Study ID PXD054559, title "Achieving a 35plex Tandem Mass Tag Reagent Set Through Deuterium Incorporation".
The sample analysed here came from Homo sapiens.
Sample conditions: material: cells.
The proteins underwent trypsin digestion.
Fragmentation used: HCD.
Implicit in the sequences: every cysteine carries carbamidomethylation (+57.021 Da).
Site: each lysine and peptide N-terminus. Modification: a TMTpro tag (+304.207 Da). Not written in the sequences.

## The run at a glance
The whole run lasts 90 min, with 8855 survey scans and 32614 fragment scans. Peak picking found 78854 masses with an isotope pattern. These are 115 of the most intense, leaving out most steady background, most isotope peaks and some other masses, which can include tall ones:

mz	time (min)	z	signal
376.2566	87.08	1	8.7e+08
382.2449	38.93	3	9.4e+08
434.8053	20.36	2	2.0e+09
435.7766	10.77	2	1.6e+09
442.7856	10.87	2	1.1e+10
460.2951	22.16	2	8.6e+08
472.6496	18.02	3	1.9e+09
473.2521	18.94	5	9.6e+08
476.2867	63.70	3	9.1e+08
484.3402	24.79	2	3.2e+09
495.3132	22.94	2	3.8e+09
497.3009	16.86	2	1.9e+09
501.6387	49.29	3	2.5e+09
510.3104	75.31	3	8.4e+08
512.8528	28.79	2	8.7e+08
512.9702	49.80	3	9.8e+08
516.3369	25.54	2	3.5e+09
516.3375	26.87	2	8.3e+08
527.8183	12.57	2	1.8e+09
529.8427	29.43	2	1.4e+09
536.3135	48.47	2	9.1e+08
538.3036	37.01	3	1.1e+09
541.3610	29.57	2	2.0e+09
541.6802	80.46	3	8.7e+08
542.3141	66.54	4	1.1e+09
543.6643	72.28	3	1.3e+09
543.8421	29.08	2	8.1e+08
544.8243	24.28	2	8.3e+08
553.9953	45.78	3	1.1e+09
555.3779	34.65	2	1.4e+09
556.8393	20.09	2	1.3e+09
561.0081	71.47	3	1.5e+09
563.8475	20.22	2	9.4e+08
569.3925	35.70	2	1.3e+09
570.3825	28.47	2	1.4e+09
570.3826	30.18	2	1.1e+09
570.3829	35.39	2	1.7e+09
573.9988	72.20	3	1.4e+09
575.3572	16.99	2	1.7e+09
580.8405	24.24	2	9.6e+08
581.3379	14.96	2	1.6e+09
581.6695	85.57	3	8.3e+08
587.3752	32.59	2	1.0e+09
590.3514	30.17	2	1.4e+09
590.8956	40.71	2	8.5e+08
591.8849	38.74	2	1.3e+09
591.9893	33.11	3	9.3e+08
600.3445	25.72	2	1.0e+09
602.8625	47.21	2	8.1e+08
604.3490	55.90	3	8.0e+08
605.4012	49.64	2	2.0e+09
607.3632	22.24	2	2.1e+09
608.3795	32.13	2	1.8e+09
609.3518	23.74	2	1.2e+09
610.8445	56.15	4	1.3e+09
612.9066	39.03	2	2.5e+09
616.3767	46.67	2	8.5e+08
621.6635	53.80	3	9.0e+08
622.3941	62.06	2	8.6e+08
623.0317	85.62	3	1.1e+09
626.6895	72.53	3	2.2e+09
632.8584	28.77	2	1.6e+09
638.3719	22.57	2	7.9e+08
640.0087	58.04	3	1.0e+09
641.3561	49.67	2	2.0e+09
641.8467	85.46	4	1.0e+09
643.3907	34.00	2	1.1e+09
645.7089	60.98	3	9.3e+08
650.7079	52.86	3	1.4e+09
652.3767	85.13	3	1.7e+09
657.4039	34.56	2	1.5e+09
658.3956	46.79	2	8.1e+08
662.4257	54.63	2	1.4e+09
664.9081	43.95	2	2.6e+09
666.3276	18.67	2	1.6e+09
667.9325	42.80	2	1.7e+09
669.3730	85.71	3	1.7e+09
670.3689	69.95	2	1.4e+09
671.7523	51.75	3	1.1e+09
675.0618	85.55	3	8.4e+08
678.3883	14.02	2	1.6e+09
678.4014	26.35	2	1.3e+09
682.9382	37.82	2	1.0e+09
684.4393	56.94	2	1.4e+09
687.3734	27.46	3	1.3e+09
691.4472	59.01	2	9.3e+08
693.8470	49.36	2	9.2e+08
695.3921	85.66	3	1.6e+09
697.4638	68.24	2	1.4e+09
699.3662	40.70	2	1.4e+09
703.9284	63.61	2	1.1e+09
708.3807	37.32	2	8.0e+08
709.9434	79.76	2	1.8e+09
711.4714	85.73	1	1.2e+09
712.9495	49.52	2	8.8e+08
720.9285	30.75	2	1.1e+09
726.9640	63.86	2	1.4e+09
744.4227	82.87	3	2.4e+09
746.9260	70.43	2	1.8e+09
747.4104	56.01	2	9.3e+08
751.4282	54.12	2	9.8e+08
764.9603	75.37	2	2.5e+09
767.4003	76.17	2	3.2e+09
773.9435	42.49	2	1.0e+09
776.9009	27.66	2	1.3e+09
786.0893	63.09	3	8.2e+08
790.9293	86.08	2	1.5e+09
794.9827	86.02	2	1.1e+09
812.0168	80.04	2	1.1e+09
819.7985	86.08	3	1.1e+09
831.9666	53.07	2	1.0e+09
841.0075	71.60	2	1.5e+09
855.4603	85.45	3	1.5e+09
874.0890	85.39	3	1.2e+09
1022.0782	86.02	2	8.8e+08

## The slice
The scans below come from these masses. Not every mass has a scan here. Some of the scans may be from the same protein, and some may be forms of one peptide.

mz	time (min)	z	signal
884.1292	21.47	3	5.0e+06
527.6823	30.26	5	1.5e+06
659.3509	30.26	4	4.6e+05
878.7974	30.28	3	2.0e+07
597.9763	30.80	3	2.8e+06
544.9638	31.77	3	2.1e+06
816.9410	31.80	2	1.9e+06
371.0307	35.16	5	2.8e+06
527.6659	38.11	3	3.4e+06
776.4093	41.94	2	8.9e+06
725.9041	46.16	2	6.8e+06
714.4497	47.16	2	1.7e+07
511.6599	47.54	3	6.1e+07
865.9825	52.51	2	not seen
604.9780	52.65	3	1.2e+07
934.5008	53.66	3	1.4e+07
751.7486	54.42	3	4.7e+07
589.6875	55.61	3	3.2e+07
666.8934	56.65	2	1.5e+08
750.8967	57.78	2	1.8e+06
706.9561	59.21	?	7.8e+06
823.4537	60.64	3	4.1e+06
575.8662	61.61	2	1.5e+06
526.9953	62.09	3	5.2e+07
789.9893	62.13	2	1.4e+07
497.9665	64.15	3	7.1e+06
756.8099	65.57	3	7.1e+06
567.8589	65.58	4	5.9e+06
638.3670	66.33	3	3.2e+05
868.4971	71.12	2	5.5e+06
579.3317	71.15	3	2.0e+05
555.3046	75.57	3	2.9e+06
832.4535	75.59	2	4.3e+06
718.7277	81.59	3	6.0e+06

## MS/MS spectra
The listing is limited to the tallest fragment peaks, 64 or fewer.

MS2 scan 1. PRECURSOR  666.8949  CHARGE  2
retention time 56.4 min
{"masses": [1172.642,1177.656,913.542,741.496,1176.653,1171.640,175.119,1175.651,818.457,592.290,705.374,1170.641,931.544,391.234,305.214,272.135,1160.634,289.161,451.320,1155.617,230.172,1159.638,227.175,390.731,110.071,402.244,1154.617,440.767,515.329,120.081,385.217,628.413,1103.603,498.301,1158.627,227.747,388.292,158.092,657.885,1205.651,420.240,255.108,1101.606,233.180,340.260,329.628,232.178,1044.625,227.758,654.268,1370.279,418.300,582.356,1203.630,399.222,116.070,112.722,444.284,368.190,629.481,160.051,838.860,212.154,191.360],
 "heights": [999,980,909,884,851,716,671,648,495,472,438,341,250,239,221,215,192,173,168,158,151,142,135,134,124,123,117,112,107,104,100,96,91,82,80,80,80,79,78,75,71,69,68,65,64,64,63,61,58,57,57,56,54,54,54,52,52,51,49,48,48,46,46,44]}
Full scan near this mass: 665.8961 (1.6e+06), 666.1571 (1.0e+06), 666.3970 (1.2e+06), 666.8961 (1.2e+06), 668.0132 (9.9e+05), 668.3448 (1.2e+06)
Explained peaks: 158.09: y1-NH3, 175.12: y1, 272.14: y2-NH3, 289.16: y2, 305.21: intact tag, 385.22: y3-NH3, 399.22: int EGLV, 402.24: y3, 420.24: b1, 498.30: y4-NH3, 515.33: y4, 657.89: p-H2O++, 818.46: b5, 913.54: y8, 931.54: b6, 1044.63: b7
Proposed peptide: DEGLVLLNR, probability 0.50; alternatively DEGVLLLNR, probability 0.30
The order of two neighbouring residues is in doubt.
Protein: Interleukin-12 receptor subunit beta-2 (IL12RB2, Q99665), if the peptide is right

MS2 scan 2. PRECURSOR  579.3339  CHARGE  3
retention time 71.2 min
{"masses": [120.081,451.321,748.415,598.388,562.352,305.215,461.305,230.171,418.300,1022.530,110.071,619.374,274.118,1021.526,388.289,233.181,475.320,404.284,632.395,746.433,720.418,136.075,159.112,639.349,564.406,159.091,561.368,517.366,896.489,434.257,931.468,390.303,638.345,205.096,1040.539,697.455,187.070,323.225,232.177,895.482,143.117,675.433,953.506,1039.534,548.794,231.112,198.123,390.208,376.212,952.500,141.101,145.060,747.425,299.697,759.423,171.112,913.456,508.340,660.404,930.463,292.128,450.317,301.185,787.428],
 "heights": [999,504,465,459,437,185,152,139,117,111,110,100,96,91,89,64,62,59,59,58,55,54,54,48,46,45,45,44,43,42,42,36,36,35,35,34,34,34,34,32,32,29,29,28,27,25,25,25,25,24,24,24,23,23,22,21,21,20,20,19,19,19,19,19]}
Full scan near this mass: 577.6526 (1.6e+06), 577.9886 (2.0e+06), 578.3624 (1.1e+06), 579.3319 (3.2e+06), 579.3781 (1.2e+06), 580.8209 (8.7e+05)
Explained peaks: 120.08: immonium F, 145.06: int GS, 187.07: int GE, 205.10: int FG, 274.12: int FGS-H2O, 292.13: int FGS, 299.70: y2++, 305.22: intact tag, 390.30: a1, 418.30: b1, 451.32: y1, 475.32: b2, 562.35: b3, 598.39: y2, 619.37: b4, 697.46: y3, 720.42: a5, 748.42: b5, 895.48: b6, 952.50: b7, 953.51: b7 13C, 1021.53: b8-H2O, 1022.53: b8-H2O 13C, 1039.53: b8, 1040.54: b8 13C
Proposed peptide: IGSGEFGSVFK, probability 0.99
Protein: Wee1-like protein kinase (WEE1, P30291)

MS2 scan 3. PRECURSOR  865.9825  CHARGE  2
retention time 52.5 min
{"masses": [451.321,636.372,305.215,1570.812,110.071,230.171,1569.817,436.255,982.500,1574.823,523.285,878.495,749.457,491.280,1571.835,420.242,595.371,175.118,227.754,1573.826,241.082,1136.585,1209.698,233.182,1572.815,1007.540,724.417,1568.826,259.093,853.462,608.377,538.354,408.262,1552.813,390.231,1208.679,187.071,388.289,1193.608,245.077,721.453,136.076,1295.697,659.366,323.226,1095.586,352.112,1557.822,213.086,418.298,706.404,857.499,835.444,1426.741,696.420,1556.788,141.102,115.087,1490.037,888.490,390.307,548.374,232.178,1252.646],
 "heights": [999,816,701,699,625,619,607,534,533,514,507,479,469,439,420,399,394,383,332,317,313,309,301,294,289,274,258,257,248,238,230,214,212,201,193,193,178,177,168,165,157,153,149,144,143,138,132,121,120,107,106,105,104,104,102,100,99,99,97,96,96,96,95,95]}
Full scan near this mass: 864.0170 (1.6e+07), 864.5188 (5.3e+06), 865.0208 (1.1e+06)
Explained peaks: 187.07: int EG, 241.08: int EE-H2O, 259.09: int EE, 305.22: intact tag, 408.26: a1, 436.26: b1, 451.32: y1, 523.29: b2, 538.35: y2, 595.37: y3, 608.38: a3, 636.37: b3, 706.40: y4-H2O, 724.42: y4, 749.46: b4, 835.44: y5-H2O, 853.46: y5, 878.50: b5, 982.50: y6, 1007.54: b6, 1095.59: y7, 1136.59: b7, 1193.61: b8, 1208.68: y8, 1295.70: y9
Proposed peptide: MSLIEEEGSK, probability 0.90
Protein: Glycogen phosphorylase, liver form (PYGL, P06737)

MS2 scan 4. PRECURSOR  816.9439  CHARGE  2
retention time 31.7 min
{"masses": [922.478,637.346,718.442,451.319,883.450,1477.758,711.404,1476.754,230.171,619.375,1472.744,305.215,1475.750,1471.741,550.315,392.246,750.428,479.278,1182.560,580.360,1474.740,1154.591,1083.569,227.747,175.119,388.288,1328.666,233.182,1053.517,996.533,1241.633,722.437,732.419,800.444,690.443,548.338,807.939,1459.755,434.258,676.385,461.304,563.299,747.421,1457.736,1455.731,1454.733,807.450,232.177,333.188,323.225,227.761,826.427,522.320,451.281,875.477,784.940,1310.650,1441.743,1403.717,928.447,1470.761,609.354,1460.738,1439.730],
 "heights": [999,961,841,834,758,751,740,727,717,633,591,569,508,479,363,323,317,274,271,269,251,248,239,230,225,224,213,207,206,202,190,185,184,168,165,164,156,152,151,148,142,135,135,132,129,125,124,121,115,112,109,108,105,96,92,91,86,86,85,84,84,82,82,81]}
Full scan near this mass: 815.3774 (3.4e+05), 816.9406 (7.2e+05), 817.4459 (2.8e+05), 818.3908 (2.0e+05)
Explained peaks: 305.22: intact tag, 392.25: b1, 451.28: a2, 451.32: y1, 479.28: b2, 522.32: a3, 550.32: b3, 580.36: y2, 609.35: a4, 637.35: b4, 711.40: y3, 722.44: a5, 732.42: b5-H2O, 750.43: b5, 807.45: b6, 807.94: p-H2O++, 826.43: y4, 883.45: y5, 922.48: b7, 996.53: y6, 1053.52: b8, 1083.57: y7, 1182.56: b9, 1241.63: y9
Proposed peptide: SSASIGDMEK, probability 0.99
Protein: Histone-lysine N-methyltransferase, H3 lysine-36 specific (NSD1, Q96L73)

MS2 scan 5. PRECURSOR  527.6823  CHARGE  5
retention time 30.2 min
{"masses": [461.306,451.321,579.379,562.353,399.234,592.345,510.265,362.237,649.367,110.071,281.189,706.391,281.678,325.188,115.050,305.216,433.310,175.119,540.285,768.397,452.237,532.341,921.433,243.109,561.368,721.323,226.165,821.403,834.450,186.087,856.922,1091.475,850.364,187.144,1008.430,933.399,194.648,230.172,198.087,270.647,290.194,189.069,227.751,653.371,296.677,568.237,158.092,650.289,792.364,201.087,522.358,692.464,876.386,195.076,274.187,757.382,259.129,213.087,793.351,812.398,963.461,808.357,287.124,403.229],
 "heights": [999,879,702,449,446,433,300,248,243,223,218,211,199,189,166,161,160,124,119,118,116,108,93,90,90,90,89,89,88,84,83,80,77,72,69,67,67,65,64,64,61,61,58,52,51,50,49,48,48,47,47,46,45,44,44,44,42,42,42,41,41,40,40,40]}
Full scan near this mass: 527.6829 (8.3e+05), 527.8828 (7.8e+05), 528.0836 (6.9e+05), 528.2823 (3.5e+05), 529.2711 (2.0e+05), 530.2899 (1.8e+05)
Explained peaks: 110.07: immonium H, 115.05: int GG, 158.09: int GQ-CO, 186.09: int GQ, 189.07: int MG, 201.09: int EA, 226.17: y1++, 243.11: int GGQ, 281.68: y2-NH3++, 290.19: y2++, 305.22: intact tag, 362.24: b1, 433.31: a2, 451.32: y1, 461.31: b2, 561.37: y2-H2O, 562.35: y2-NH3, 579.38: y2, 592.35: b3, 649.37: b4, 692.46: y3, 706.39: b5, 812.40: b14-H2O++, 821.40: b14++, 834.45: b6, 856.92: b15++, 963.46: b17-NH3++
Proposed peptide: GVMGGQSAGPQHTEAETIQK, probability 0.99
Protein: General vesicular transport factor p115 (USO1, O60763)

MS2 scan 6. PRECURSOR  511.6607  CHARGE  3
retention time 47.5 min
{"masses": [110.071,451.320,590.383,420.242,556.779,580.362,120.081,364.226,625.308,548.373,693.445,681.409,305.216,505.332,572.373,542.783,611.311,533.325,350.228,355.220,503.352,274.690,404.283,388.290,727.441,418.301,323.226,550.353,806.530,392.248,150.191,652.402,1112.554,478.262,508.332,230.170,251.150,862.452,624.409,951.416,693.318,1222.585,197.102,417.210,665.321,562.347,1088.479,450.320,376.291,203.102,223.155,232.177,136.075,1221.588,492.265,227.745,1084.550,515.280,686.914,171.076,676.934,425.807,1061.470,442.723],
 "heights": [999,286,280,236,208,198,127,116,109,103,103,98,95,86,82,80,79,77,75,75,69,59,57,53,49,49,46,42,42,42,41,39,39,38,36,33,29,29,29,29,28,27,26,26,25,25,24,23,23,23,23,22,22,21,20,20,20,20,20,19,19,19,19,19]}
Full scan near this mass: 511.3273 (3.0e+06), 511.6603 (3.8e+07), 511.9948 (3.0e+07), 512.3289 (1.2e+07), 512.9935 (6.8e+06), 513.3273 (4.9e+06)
Explained peaks: 110.07: immonium H, 223.16: int HL-CO, 251.15: int HL, 305.22: intact tag, 355.22: b4-H2O++, 364.23: b4++, 376.29: a1, 404.28: b1, 451.32: y1, 503.35: b2, 562.35: y2-H2O, 572.37: b3-H2O, 580.36: y2, 590.38: b3, 693.45: y3, 727.44: b4, 806.53: y4
Proposed peptide: VVSHLIEK, probability 0.99
Protein: Plakophilin-3 (PKP3, Q9Y446)

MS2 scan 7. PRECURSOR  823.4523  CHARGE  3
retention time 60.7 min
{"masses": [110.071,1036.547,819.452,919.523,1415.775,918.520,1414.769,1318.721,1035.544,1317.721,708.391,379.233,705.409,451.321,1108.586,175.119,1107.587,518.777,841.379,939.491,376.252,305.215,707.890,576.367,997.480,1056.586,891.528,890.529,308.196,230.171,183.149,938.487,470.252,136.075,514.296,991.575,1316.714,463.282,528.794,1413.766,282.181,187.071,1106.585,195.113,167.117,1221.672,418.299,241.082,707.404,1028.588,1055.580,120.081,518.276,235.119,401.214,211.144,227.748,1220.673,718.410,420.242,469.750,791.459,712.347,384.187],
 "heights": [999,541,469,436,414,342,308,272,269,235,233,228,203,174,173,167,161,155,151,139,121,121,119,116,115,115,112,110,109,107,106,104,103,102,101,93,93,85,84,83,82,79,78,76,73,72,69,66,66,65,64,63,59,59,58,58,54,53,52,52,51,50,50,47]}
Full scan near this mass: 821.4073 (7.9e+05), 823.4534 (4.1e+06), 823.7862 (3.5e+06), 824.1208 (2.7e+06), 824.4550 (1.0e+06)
Explained peaks: 110.07: immonium H, 167.12: int PP-CO, 175.12: y1, 183.15: int PI-CO, 195.11: int PP, 211.14: int PI, 235.12: int HP, 282.18: int PIA, 305.22: intact tag, 308.20: int PPI, 376.25: b1, 379.23: int PPIA, 384.19: y3-NH3, 401.21: y3, 463.28: b2, 469.75: y8++, 514.30: y4, 518.28: y9++, 576.37: b3, 705.41: b4, 791.46: a5, 819.45: b5, 890.53: a6, 891.53: a6 13C, 918.52: b6, 938.49: y8, 1035.54: y9, 1055.58: b7, 1106.59: y10, 1316.71: y12, 1413.77: y13
Proposed peptide: ASLENVHPPIAPPPTEIPER, probability 0.99
Protein: E3 ubiquitin-protein ligase Hakai (CBLL1, Q75N03)

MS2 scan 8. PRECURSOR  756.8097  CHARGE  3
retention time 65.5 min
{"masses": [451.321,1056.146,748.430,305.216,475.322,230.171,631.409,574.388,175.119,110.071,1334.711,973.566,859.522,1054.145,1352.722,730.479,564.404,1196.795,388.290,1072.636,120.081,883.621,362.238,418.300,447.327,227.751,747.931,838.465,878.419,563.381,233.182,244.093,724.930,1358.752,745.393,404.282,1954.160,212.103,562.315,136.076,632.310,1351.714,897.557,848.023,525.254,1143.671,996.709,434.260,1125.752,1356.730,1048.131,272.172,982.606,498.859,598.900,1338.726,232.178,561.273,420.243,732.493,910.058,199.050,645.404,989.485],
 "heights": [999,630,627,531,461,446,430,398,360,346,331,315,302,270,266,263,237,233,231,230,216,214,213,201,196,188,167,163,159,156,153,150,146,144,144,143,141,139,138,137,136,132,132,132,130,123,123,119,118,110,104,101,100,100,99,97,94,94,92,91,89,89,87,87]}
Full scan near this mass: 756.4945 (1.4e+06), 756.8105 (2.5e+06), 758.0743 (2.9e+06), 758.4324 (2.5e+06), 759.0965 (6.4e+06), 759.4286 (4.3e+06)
Explained peaks: 305.22: intact tag, 362.24: b1, 447.33: a2, 451.32: y1, 475.32: b2, 498.86: y3++, 563.38: y4++, 574.39: b3, 598.90: y5++, 631.41: b4, 730.48: b5, 848.02: y10++, 859.52: b6, 883.62: y2, 897.56: y11++, 973.57: b7, 996.71: y3, 1072.64: b8, 1125.75: y4, 1143.67: b9, 1196.80: y5
Proposed peptide: GIVGVENVAELKK, probability 0.99
Protein: Glycogen phosphorylase, liver form (PYGL, P06737)

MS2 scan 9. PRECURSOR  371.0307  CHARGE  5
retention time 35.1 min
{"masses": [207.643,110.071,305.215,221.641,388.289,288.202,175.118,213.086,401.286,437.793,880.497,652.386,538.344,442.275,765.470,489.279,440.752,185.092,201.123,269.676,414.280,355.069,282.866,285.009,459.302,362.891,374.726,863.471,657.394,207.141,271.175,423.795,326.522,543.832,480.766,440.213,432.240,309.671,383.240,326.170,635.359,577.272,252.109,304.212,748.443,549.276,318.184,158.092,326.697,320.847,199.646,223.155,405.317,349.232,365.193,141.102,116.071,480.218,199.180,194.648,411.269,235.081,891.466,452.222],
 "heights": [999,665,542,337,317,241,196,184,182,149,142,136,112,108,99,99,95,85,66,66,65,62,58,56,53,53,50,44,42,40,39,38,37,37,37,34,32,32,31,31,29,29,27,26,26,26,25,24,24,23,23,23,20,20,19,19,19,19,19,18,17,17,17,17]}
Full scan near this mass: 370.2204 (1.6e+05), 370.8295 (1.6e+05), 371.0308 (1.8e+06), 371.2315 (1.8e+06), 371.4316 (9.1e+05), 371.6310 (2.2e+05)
Explained peaks: 110.07: immonium H, 158.09: y1-NH3, 175.12: y1, 185.09: int PD-CO, 213.09: int PD, 221.64: b1++, 252.11: int NH, 269.68: y4++, 271.18: y2-NH3, 288.20: y2, 305.22: intact tag, 318.18: y5-NH3++, 326.17: int PDL, 326.52: y8+++, 326.70: y5++, 362.89: b4+++, 365.19: int LNH, 374.73: y6-NH3++, 383.24: y6++, 401.29: y3, 414.28: a1, 432.24: y7-NH3++, 437.79: b2++, 440.21: int PDLN, 440.75: y7++, 442.28: b1, 480.22: int DLNH, 480.77: y8-NH3++, 489.28: y8++, 538.34: y4, 543.83: b4++, 577.27: int PDLNH, 635.36: y5-NH3, 652.39: y5, 657.39: b6++, 748.44: y6-NH3, 765.47: y6, 863.47: y7-NH3, 880.50: y7
Proposed peptide: HKPDLNHILR, probability 0.99
Protein: Calpain-15 (CAPN15, O75808)

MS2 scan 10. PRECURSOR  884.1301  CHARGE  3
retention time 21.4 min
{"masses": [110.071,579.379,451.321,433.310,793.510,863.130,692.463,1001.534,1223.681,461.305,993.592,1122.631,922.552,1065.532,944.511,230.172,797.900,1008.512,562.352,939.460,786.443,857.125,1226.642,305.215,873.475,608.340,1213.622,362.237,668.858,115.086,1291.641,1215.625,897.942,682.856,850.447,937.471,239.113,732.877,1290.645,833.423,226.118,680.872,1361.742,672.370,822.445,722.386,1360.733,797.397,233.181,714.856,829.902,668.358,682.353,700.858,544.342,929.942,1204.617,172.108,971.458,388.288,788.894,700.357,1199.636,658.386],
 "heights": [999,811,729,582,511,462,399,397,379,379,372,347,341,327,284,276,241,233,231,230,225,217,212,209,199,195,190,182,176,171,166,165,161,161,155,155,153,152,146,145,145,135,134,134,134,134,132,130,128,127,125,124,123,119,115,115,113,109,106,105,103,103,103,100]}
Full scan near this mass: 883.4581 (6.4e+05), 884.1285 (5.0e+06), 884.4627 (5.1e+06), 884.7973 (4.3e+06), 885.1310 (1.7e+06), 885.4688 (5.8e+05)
Compared with scan 5, this peptide measures about 15.99 Da heavier. Recurring here: that scan's b1, b2, y1, y2 and y3. Shifted by that mass: scan 5's b3 to 608.34, b5 to 722.39, b6 to 850.45.
Explained peaks: 110.07: immonium H, 226.12: int PQ, 239.11: int HT, 305.22: intact tag, 362.24: b1, 433.31: a2, 451.32: y1, 461.31: b2, 544.34: b3-CH4SO, 562.35: y2-NH3, 579.38: y2, 608.34: b3, 658.39: b5-CH4SO, 680.87: y9++, 692.46: y3, 722.39: b5, 786.44: b6-CH4SO, 793.51: y4, 822.45: a6, 833.42: b6-NH3, 850.45: b6, 873.48: b7-CH4SO, 922.55: y5, 937.47: b7, 944.51: b8-CH4SO, 971.46: b17-NH3++, 993.59: y6, 1001.53: b9-CH4SO, 1008.51: b8, 1065.53: b9, 1122.63: y7, 1223.68: y8, 1226.64: b11-CH4SO, 1290.65: b11, 1291.64: b11 13C, 1360.73: y9, 1361.74: y9 13C
Proposed peptide: GVM[Oxidation]GGQSAGPQHTEAETIQK, probability 0.99
Protein: General vesicular transport factor p115 (USO1, O60763)

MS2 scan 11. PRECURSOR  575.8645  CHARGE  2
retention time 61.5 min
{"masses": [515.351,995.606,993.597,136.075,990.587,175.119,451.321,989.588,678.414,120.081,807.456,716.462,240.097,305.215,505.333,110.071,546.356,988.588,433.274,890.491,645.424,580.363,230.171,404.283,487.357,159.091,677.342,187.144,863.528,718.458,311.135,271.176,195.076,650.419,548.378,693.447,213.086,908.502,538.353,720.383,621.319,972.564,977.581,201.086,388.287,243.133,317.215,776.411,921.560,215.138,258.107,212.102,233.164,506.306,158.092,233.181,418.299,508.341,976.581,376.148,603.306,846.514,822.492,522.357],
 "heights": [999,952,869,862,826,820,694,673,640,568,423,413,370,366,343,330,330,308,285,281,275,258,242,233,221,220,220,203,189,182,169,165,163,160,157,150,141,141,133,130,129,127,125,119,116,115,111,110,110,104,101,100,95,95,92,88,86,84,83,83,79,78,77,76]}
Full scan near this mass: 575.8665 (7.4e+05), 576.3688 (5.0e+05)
Explained peaks: 120.08: immonium F, 158.09: y1-NH3, 175.12: y1, 271.18: y2-NH3, 305.22: intact tag, 433.27: b1, 506.31: y4, 546.36: b2, 645.42: b3, 716.46: b4, 718.46: y6, 863.53: b5
Proposed peptide: QLVAFIR, probability 0.99
Protein: DnaJ homolog subfamily C member 21 (DNAJC21, Q5F1R6)

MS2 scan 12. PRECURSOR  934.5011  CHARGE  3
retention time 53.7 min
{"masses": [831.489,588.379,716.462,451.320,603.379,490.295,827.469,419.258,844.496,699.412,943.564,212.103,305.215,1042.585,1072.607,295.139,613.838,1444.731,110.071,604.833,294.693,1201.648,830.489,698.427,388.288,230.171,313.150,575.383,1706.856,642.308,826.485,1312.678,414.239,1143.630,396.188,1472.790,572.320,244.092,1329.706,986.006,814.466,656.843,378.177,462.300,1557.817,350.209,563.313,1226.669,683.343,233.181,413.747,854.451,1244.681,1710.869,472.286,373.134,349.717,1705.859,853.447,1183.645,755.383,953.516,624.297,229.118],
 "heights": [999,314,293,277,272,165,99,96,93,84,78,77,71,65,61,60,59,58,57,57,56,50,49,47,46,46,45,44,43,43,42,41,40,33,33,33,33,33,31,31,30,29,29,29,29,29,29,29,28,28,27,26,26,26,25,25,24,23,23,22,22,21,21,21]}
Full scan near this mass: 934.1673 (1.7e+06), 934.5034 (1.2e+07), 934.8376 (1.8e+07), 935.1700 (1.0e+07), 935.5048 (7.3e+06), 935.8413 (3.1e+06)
Explained peaks: 110.07: immonium H, 212.10: int PN, 229.12: int LD, 244.09: int DQ, 294.69: y2++, 295.14: int PNT-H2O, 305.22: intact tag, 313.15: int PNT, 350.21: y3-NH3++, 373.13: int DQE, 414.24: y4-NH3++, 419.26: b1, 451.32: y1, 462.30: a2, 472.29: y5++, 490.30: b2, 575.38: a3, 588.38: y2, 603.38: b3, 642.31: int PNTTLD, 656.84: y8-NH3++, 698.43: y3-H2O, 699.41: y3-NH3, 716.46: b4, 814.47: b5-NH3, 826.49: y4-H2O, 827.47: y4-NH3, 831.49: b5, 844.50: y4, 943.56: y5, 986.01: y14++, 1042.59: b7, 1072.61: y6, 1143.63: b8, 1183.65: y7-H2O, 1201.65: y7, 1226.67: b9-H2O, 1244.68: b9, 1312.68: y8-NH3, 1329.71: y8, 1444.73: y9, 1472.79: b11, 1557.82: y10
Proposed peptide: NALLDPNTTLDQEEVQQHK, probability 0.99
Protein: Forkhead box protein J3 (FOXJ3, Q9UPW0)

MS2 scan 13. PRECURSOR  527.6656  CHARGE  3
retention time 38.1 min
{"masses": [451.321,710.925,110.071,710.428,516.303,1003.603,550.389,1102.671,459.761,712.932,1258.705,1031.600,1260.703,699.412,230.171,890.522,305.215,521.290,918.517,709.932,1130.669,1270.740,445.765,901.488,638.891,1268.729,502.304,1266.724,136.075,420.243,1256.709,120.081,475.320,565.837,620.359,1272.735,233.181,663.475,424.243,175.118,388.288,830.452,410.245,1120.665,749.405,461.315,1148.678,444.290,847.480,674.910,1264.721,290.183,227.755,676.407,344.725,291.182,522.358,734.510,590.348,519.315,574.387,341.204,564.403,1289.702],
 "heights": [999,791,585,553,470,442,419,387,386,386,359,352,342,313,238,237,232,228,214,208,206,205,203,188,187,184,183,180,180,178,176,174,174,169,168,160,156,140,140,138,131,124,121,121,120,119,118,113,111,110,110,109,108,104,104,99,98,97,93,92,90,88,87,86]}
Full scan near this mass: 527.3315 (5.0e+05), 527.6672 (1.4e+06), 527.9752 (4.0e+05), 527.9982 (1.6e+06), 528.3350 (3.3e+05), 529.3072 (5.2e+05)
Explained peaks: 305.22: intact tag, 424.24: b5++, 451.32: y1, 459.76: b6++, 461.32: b1, 516.30: b7++, 550.39: y2, 565.84: b8++, 663.48: y3, 699.41: b4-NH3, 734.51: y4, 830.45: b5-NH3, 847.48: b5, 890.52: a6, 901.49: b6-NH3, 918.52: b6, 1003.60: a7, 1031.60: b7, 1102.67: y8-H2O, 1120.67: y8, 1130.67: b8
Proposed peptide: RPSAMALVK, probability 0.98
Protein: Wee1-like protein kinase (WEE1, P30291)

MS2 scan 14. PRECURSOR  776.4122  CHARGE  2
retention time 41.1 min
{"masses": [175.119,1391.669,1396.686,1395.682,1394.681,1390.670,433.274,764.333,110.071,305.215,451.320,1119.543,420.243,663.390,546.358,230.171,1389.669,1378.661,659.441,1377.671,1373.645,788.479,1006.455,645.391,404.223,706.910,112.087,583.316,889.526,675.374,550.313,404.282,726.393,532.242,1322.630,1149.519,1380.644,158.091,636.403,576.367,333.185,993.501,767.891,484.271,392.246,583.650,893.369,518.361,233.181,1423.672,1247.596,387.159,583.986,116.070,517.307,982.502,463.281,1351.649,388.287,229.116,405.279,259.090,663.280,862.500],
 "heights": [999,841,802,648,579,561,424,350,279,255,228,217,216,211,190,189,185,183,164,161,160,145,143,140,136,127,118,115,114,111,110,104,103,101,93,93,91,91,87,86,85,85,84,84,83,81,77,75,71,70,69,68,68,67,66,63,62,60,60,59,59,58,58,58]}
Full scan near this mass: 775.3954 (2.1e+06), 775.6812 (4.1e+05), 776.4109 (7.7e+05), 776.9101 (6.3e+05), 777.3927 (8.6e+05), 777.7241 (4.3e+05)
Explained peaks: 112.09: immonium R-NH3, 158.09: y1-NH3, 175.12: y1, 305.22: intact tag, 387.16: y3-NH3, 405.28: a1, 433.27: b1, 518.36: a2, 532.24: y4, 546.36: b2, 659.44: b3, 663.28: y5, 764.33: y6, 767.89: p-NH3++, 788.48: b4, 889.53: b5, 893.37: y7, 1006.46: y8, 1119.54: y9
Proposed peptide: QILETMQNDR, probability 0.99
Protein: Golgin subfamily A member 2 (GOLGA2, Q08379)

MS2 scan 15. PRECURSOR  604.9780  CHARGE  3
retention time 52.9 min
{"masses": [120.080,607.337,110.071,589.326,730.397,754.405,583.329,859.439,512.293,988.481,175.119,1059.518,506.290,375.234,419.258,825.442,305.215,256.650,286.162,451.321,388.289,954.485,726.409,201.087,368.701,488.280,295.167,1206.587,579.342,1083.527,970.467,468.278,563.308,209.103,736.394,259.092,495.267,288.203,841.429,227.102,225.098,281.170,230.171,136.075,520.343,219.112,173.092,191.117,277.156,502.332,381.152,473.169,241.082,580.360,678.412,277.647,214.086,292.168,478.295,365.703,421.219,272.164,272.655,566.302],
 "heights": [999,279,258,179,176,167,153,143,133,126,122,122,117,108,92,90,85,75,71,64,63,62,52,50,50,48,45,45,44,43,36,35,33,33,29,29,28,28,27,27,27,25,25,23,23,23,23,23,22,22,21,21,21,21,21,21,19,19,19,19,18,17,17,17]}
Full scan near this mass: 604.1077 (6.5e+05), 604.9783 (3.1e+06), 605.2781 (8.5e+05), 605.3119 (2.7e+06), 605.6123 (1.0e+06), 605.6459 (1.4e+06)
Explained peaks: 110.07: immonium H, 120.08: immonium F, 173.09: int AE-CO, 175.12: y1, 191.12: int FA-CO, 201.09: int AE, 209.10: int AH, 219.11: int FA, 225.10: int HS, 241.08: int EE-H2O, 256.65: y4++, 259.09: int EE, 288.20: y2, 292.17: y5++, 305.22: intact tag, 365.70: y6++, 375.23: y3, 419.26: b1, 421.22: y7-H2O++, 478.30: a2, 488.28: b2-H2O, 495.27: y4-NH3, 506.29: b2, 512.29: y4, 566.30: y5-NH3, 579.34: a3, 583.33: y5, 589.33: b3-H2O, 607.34: b3, 726.41: a4, 730.40: y6, 736.39: b4-H2O, 754.41: b4, 825.44: b5, 841.43: y7-H2O, 859.44: y7, 954.49: b6, 970.47: y8-H2O, 988.48: y8, 1059.52: y9, 1083.53: b7, 1206.59: y10
Proposed peptide: NSTFAEEFAHSIR, probability 0.99
Protein: WASH complex subunit 4 (WASHC4, Q2M389)

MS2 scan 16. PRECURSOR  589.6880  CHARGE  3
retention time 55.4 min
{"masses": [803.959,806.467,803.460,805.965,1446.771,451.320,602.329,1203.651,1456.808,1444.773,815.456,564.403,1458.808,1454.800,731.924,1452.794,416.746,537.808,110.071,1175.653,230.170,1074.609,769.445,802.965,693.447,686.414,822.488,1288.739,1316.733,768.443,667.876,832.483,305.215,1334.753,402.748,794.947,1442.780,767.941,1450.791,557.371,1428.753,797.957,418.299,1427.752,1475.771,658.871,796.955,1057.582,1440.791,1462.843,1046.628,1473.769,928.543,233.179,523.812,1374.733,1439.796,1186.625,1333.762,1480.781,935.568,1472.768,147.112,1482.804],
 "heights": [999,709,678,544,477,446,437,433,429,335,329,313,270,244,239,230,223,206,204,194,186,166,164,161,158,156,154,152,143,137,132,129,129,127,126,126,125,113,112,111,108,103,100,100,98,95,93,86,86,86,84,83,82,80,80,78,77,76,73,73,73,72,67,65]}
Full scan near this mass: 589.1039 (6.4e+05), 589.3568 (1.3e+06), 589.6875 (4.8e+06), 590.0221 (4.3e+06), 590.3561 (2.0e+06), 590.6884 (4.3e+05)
Explained peaks: 305.22: intact tag, 416.75: b4++, 418.30: b1, 451.32: y1, 537.81: b6++, 557.37: b2-NH3, 564.40: y2, 602.33: b7++, 658.87: b8++, 686.41: b3-NH3, 693.45: y3, 815.46: b4-NH3, 822.49: y4, 832.48: b4, 928.54: b5-NH3, 935.57: y5, 1057.58: b6-NH3, 1074.61: b6, 1175.65: y7-H2O, 1186.63: b7-NH3, 1203.65: b7, 1288.74: a8, 1316.73: b8
Proposed peptide: LREEIEELK, probability 0.99
Protein: General vesicular transport factor p115 (USO1, O60763)

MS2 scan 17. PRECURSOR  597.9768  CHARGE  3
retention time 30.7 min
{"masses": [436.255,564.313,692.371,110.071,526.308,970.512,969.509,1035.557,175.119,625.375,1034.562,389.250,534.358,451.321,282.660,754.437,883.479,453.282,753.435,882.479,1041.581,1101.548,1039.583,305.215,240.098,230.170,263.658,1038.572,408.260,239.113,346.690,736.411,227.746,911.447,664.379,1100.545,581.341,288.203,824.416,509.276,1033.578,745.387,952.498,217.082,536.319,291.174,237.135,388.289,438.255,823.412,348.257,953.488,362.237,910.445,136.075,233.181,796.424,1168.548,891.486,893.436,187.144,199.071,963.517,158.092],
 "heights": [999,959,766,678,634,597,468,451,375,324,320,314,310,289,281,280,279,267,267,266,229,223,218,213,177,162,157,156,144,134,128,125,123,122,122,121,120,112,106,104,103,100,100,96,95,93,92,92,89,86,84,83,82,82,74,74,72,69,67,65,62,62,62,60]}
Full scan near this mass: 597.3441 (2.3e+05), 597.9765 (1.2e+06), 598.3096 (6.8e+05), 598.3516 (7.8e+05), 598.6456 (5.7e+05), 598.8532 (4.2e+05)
Explained peaks: 110.07: immonium H, 158.09: y1-NH3, 175.12: y1, 199.07: int SE-H2O, 217.08: int SE, 237.14: int VH, 239.11: int HT, 263.66: y4++, 288.20: y2, 305.22: intact tag, 389.25: y3, 408.26: a1, 436.26: b1, 526.31: y4, 536.32: a2, 564.31: b2, 625.38: y5, 664.38: a3, 692.37: b3, 736.41: y6-NH3, 753.44: y6, 823.41: b4, 882.48: y7, 883.48: y7 13C, 910.45: b5, 969.51: y8, 1100.55: y9
Proposed peptide: MQQMSEQVHTLR, probability 0.99
Protein: Golgin subfamily A member 2 (GOLGA2, Q08379)

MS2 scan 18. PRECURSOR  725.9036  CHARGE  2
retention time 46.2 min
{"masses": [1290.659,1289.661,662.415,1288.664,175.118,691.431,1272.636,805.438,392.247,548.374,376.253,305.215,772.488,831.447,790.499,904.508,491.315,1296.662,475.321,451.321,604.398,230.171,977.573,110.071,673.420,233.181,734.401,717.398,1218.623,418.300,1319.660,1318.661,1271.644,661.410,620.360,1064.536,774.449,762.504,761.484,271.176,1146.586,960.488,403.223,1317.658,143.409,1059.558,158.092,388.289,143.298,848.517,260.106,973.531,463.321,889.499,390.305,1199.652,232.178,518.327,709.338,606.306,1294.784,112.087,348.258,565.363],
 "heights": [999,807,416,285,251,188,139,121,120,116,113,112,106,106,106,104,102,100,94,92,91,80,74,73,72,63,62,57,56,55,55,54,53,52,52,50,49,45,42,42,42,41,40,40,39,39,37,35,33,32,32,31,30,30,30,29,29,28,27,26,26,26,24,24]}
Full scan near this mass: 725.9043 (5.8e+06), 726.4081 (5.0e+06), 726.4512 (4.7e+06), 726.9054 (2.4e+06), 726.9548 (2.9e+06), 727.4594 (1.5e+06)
Explained peaks: 112.09: immonium R-NH3, 158.09: y1-NH3, 175.12: y1, 271.18: y2-NH3, 305.22: intact tag, 392.25: b1, 463.32: a2, 491.32: b2, 620.36: b3, 717.40: y6, 734.40: b4, 805.44: b5, 831.45: y7, 904.51: b6, 960.49: y8, 1059.56: y9, 1064.54: b7, 1146.59: b8-NH3
Proposed peptide: SVENAVCVLR, probability 0.99
Protein: Plakophilin-3 (PKP3, Q9Y446)

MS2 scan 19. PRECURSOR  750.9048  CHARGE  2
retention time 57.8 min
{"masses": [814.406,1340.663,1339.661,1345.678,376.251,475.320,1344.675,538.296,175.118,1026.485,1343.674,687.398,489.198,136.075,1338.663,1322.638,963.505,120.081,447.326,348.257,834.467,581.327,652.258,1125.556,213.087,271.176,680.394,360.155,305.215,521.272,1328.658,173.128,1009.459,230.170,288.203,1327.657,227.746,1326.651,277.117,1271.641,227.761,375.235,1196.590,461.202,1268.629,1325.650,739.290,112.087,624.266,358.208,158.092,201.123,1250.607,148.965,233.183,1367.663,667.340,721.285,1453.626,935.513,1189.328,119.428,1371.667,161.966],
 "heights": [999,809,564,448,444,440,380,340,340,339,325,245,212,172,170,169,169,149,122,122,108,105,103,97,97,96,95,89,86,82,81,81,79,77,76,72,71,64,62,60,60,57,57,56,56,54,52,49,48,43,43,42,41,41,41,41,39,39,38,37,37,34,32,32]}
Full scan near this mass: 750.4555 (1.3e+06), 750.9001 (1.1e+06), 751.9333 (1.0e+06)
Explained peaks: 112.09: immonium R-NH3, 120.08: immonium F, 136.08: immonium Y, 158.09: y1-NH3, 173.13: int SI-CO, 175.12: y1, 201.12: int SI, 213.09: int PD, 271.18: y2-NH3, 277.12: int FE, 288.20: y2, 305.22: intact tag, 348.26: a1, 358.21: y3-NH3, 360.16: int PDF, 375.24: y3, 376.25: b1, 447.33: a2, 475.32: b2, 489.20: int PDFE, 521.27: y4-NH3, 538.30: y4, 652.26: int PDFEY, 667.34: y5, 687.40: b4, 739.29: int PDFEYS, 814.41: y6, 834.47: b5, 935.51: a6, 963.51: b6, 1009.46: y8-NH3, 1026.49: y8, 1125.56: y9
Proposed peptide: AVPDFEYSIR, probability 0.99
Protein: Kelch-like protein 8 (KLHL8, Q9P2G9)

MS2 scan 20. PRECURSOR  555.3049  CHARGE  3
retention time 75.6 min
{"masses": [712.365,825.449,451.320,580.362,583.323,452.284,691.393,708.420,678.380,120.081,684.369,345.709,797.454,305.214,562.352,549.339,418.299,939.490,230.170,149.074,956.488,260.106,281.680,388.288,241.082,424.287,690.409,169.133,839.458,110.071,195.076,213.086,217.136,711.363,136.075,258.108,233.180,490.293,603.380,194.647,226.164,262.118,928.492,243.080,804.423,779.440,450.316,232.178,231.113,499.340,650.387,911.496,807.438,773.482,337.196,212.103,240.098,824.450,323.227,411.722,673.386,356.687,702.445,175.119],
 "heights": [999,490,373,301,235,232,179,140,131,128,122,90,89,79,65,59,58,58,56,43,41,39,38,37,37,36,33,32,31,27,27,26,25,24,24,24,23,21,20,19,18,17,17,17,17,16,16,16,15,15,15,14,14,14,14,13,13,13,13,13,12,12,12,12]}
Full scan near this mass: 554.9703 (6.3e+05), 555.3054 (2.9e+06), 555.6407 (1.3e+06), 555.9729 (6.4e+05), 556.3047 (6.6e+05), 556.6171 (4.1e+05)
Explained peaks: 120.08: immonium F, 226.16: y1++, 240.10: int QE-H2O, 258.11: int QE, 260.11: int MQ, 281.68: y2-H2O++, 305.21: intact tag, 345.71: y3-H2O++, 411.72: y4-NH3++, 424.29: a1, 451.32: y1, 452.28: b1, 562.35: y2-H2O, 580.36: y2, 583.32: b2, 684.37: a3, 690.41: y3-H2O, 691.39: y3-NH3, 708.42: y3, 712.37: b3, 797.45: a4, 807.44: b4-H2O, 825.45: b4, 839.46: y4, 928.49: a5, 956.49: b5
Proposed peptide: FMELMQEK, probability 0.99
Protein: Golgin subfamily A member 2 (GOLGA2, Q08379)

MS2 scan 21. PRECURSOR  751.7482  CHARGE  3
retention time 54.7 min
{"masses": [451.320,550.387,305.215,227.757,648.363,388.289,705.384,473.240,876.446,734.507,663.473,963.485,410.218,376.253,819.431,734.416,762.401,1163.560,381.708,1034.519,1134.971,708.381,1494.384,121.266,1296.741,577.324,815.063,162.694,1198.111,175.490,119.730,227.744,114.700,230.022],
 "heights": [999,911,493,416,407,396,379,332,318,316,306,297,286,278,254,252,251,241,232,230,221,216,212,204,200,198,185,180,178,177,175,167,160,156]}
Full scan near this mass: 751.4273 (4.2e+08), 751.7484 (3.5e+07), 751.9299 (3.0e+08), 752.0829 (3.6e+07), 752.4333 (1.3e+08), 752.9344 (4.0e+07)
Explained peaks: 305.22: intact tag, 376.25: b1, 451.32: y1, 550.39: y2, 577.32: b4, 648.36: b5, 663.47: y3, 705.38: b6, 734.42: a7, 734.51: y4, 762.40: b7, 819.43: b8, 876.45: b9, 963.49: b10, 1034.52: b11, 1163.56: b12
Proposed peptide: AGSGAGGGGSAEQLDALVK, probability 0.99
Protein: Glutaredoxin-related protein 5, mitochondrial (GLRX5, Q86SX6)

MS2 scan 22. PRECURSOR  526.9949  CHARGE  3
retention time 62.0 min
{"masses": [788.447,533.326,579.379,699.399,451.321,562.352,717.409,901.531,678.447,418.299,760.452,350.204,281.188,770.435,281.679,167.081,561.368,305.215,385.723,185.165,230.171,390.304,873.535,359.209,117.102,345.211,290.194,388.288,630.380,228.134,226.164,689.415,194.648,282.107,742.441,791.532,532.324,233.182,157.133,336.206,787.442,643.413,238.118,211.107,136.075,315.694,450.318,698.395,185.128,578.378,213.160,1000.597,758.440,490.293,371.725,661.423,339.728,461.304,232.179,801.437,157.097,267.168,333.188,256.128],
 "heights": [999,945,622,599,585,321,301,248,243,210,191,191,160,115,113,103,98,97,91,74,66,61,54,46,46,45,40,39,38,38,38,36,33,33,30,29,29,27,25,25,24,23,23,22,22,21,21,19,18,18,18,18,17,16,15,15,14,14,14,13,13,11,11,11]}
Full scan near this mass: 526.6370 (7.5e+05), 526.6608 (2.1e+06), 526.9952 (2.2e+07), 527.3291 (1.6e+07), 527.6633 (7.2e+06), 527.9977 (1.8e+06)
Explained peaks: 157.13: int AL-CO, 185.13: int AL, 185.17: int LV-CO, 213.16: int LV, 226.16: y1++, 228.13: int VQ, 238.12: int PSA-H2O, 256.13: int PSA, 281.68: y2-NH3++, 290.19: y2++, 305.22: intact tag, 339.73: y3++, 390.30: a1, 418.30: b1, 451.32: y1, 533.33: b2, 561.37: y2-H2O, 562.35: y2-NH3, 579.38: y2, 630.38: b3, 661.42: y3-NH3, 678.45: y3, 689.42: a4, 699.40: b4-H2O, 717.41: b4, 760.45: a5, 770.44: b5-H2O, 788.45: b5, 791.53: y4, 873.54: a6, 901.53: b6, 1000.60: b7
Proposed peptide: IDPSALVQK, probability 0.99
Protein: Ribosome biogenesis protein SLX9 homolog (SLX9, Q9NSI2)

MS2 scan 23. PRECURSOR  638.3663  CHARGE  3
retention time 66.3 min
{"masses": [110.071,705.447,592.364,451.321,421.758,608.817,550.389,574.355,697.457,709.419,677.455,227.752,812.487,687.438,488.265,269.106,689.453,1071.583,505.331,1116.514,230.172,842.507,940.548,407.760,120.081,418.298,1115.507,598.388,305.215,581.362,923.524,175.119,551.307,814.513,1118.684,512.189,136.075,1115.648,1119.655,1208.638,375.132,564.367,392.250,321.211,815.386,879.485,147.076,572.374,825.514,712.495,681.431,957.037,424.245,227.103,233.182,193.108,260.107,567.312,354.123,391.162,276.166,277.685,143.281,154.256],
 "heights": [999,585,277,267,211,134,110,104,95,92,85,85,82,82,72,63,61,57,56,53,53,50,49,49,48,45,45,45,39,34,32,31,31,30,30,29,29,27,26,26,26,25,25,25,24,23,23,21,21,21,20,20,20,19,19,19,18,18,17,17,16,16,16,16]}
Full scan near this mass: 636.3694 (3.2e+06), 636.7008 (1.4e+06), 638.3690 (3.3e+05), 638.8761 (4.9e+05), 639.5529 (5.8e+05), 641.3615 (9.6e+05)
Explained peaks: 110.07: immonium H, 120.08: immonium F, 260.11: int MQ, 269.11: int HM, 305.22: intact tag, 375.13: int MQD, 391.16: int QDF, 392.25: b1, 421.76: b5++, 451.32: y1, 505.33: b2, 512.19: int HMQD, 550.39: y2, 551.31: b7++, 564.37: a3, 574.36: b3-H2O, 592.36: b3, 608.82: b8++, 677.46: a4, 687.44: b4-H2O, 697.46: y3, 705.45: b4, 812.49: y4, 814.51: a5, 842.51: b5, 923.52: y5-NH3, 940.55: y5, 1071.58: y6, 1208.64: y7
Proposed peptide: SLSLHMQDFVK, probability 0.99
Protein: Prenylcysteine oxidase 1-like (PCYOX1L, Q8NBM8)

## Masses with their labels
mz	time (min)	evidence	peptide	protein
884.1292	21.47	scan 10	GVM[Oxidation]GGQSAGPQHTEAETIQK	USO1
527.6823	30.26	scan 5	GVMGGQSAGPQHTEAETIQK	USO1
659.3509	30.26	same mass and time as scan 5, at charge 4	GVMGGQSAGPQHTEAETIQK	USO1
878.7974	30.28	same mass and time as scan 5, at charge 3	GVMGGQSAGPQHTEAETIQK	USO1
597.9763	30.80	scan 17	MQQMSEQVHTLR	GOLGA2
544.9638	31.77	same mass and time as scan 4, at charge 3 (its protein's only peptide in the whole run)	SSASIGDMEK	NSD1 (rests on one peptide)
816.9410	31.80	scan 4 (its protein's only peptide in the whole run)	SSASIGDMEK	NSD1 (rests on one peptide)
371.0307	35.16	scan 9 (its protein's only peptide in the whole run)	HKPDLNHILR	CAPN15 (rests on one peptide)
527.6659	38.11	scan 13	RPSAMALVK	WEE1
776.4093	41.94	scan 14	QILETMQNDR	GOLGA2
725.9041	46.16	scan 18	SVENAVCVLR	PKP3
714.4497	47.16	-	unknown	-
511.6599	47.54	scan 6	VVSHLIEK	PKP3
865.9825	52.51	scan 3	MSLIEEEGSK	PYGL
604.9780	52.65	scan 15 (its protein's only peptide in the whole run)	NSTFAEEFAHSIR	WASHC4 (rests on one peptide)
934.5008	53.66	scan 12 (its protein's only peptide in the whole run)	NALLDPNTTLDQEEVQQHK	FOXJ3 (rests on one peptide)
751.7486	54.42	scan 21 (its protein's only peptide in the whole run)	AGSGAGGGGSAEQLDALVK	GLRX5 (rests on one peptide)
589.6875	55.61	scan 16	LREEIEELK	USO1
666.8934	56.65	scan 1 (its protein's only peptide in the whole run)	DEGLVLLNR (only a guess)	IL12RB2, if the peptide is right (rests on one peptide)
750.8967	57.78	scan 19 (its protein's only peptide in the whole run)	AVPDFEYSIR	KLHL8 (rests on one peptide)
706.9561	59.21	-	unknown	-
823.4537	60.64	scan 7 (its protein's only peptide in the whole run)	ASLENVHPPIAPPPTEIPER	CBLL1 (rests on one peptide)
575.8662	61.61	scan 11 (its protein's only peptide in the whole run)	QLVAFIR	DNAJC21 (rests on one peptide)
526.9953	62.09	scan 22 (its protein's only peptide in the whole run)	IDPSALVQK	SLX9 (rests on one peptide)
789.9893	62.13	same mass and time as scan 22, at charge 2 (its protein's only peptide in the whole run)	IDPSALVQK	SLX9 (rests on one peptide)
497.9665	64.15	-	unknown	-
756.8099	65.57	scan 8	GIVGVENVAELKK	PYGL
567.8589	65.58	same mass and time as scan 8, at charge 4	GIVGVENVAELKK	PYGL
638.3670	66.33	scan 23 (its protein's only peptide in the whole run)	SLSLHMQDFVK	PCYOX1L (rests on one peptide)
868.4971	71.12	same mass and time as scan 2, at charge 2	IGSGEFGSVFK	WEE1
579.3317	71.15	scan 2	IGSGEFGSVFK	WEE1
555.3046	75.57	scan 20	FMELMQEK	GOLGA2
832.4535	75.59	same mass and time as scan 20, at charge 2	FMELMQEK	GOLGA2
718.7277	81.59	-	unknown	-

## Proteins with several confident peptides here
- Scans 2 and 13: 2 peptides of Wee1-like protein kinase (WEE1, P30291). These scans cover residues 305-315 and 557-565 of its 646 residues.
- Scans 3 and 8: 2 peptides of Glycogen phosphorylase, liver form (PYGL, P06737). These scans cover residues 18-30 and 429-438 of its 847 residues.
- Scans 5, 10 and 16: 2 peptides of General vesicular transport factor p115 (USO1, O60763). These scans cover residues 6-25 and 735-743 of its 962 residues.
- Scans 6 and 18: 2 peptides of Plakophilin-3 (PKP3, Q9Y446). These scans cover residues 523-532 and 696-703 of its 797 residues.
- Scans 14, 17 and 20: 3 peptides of Golgin subfamily A member 2 (GOLGA2, Q08379). These scans cover residues 411-422, 523-532 and 812-819 of its 1002 residues.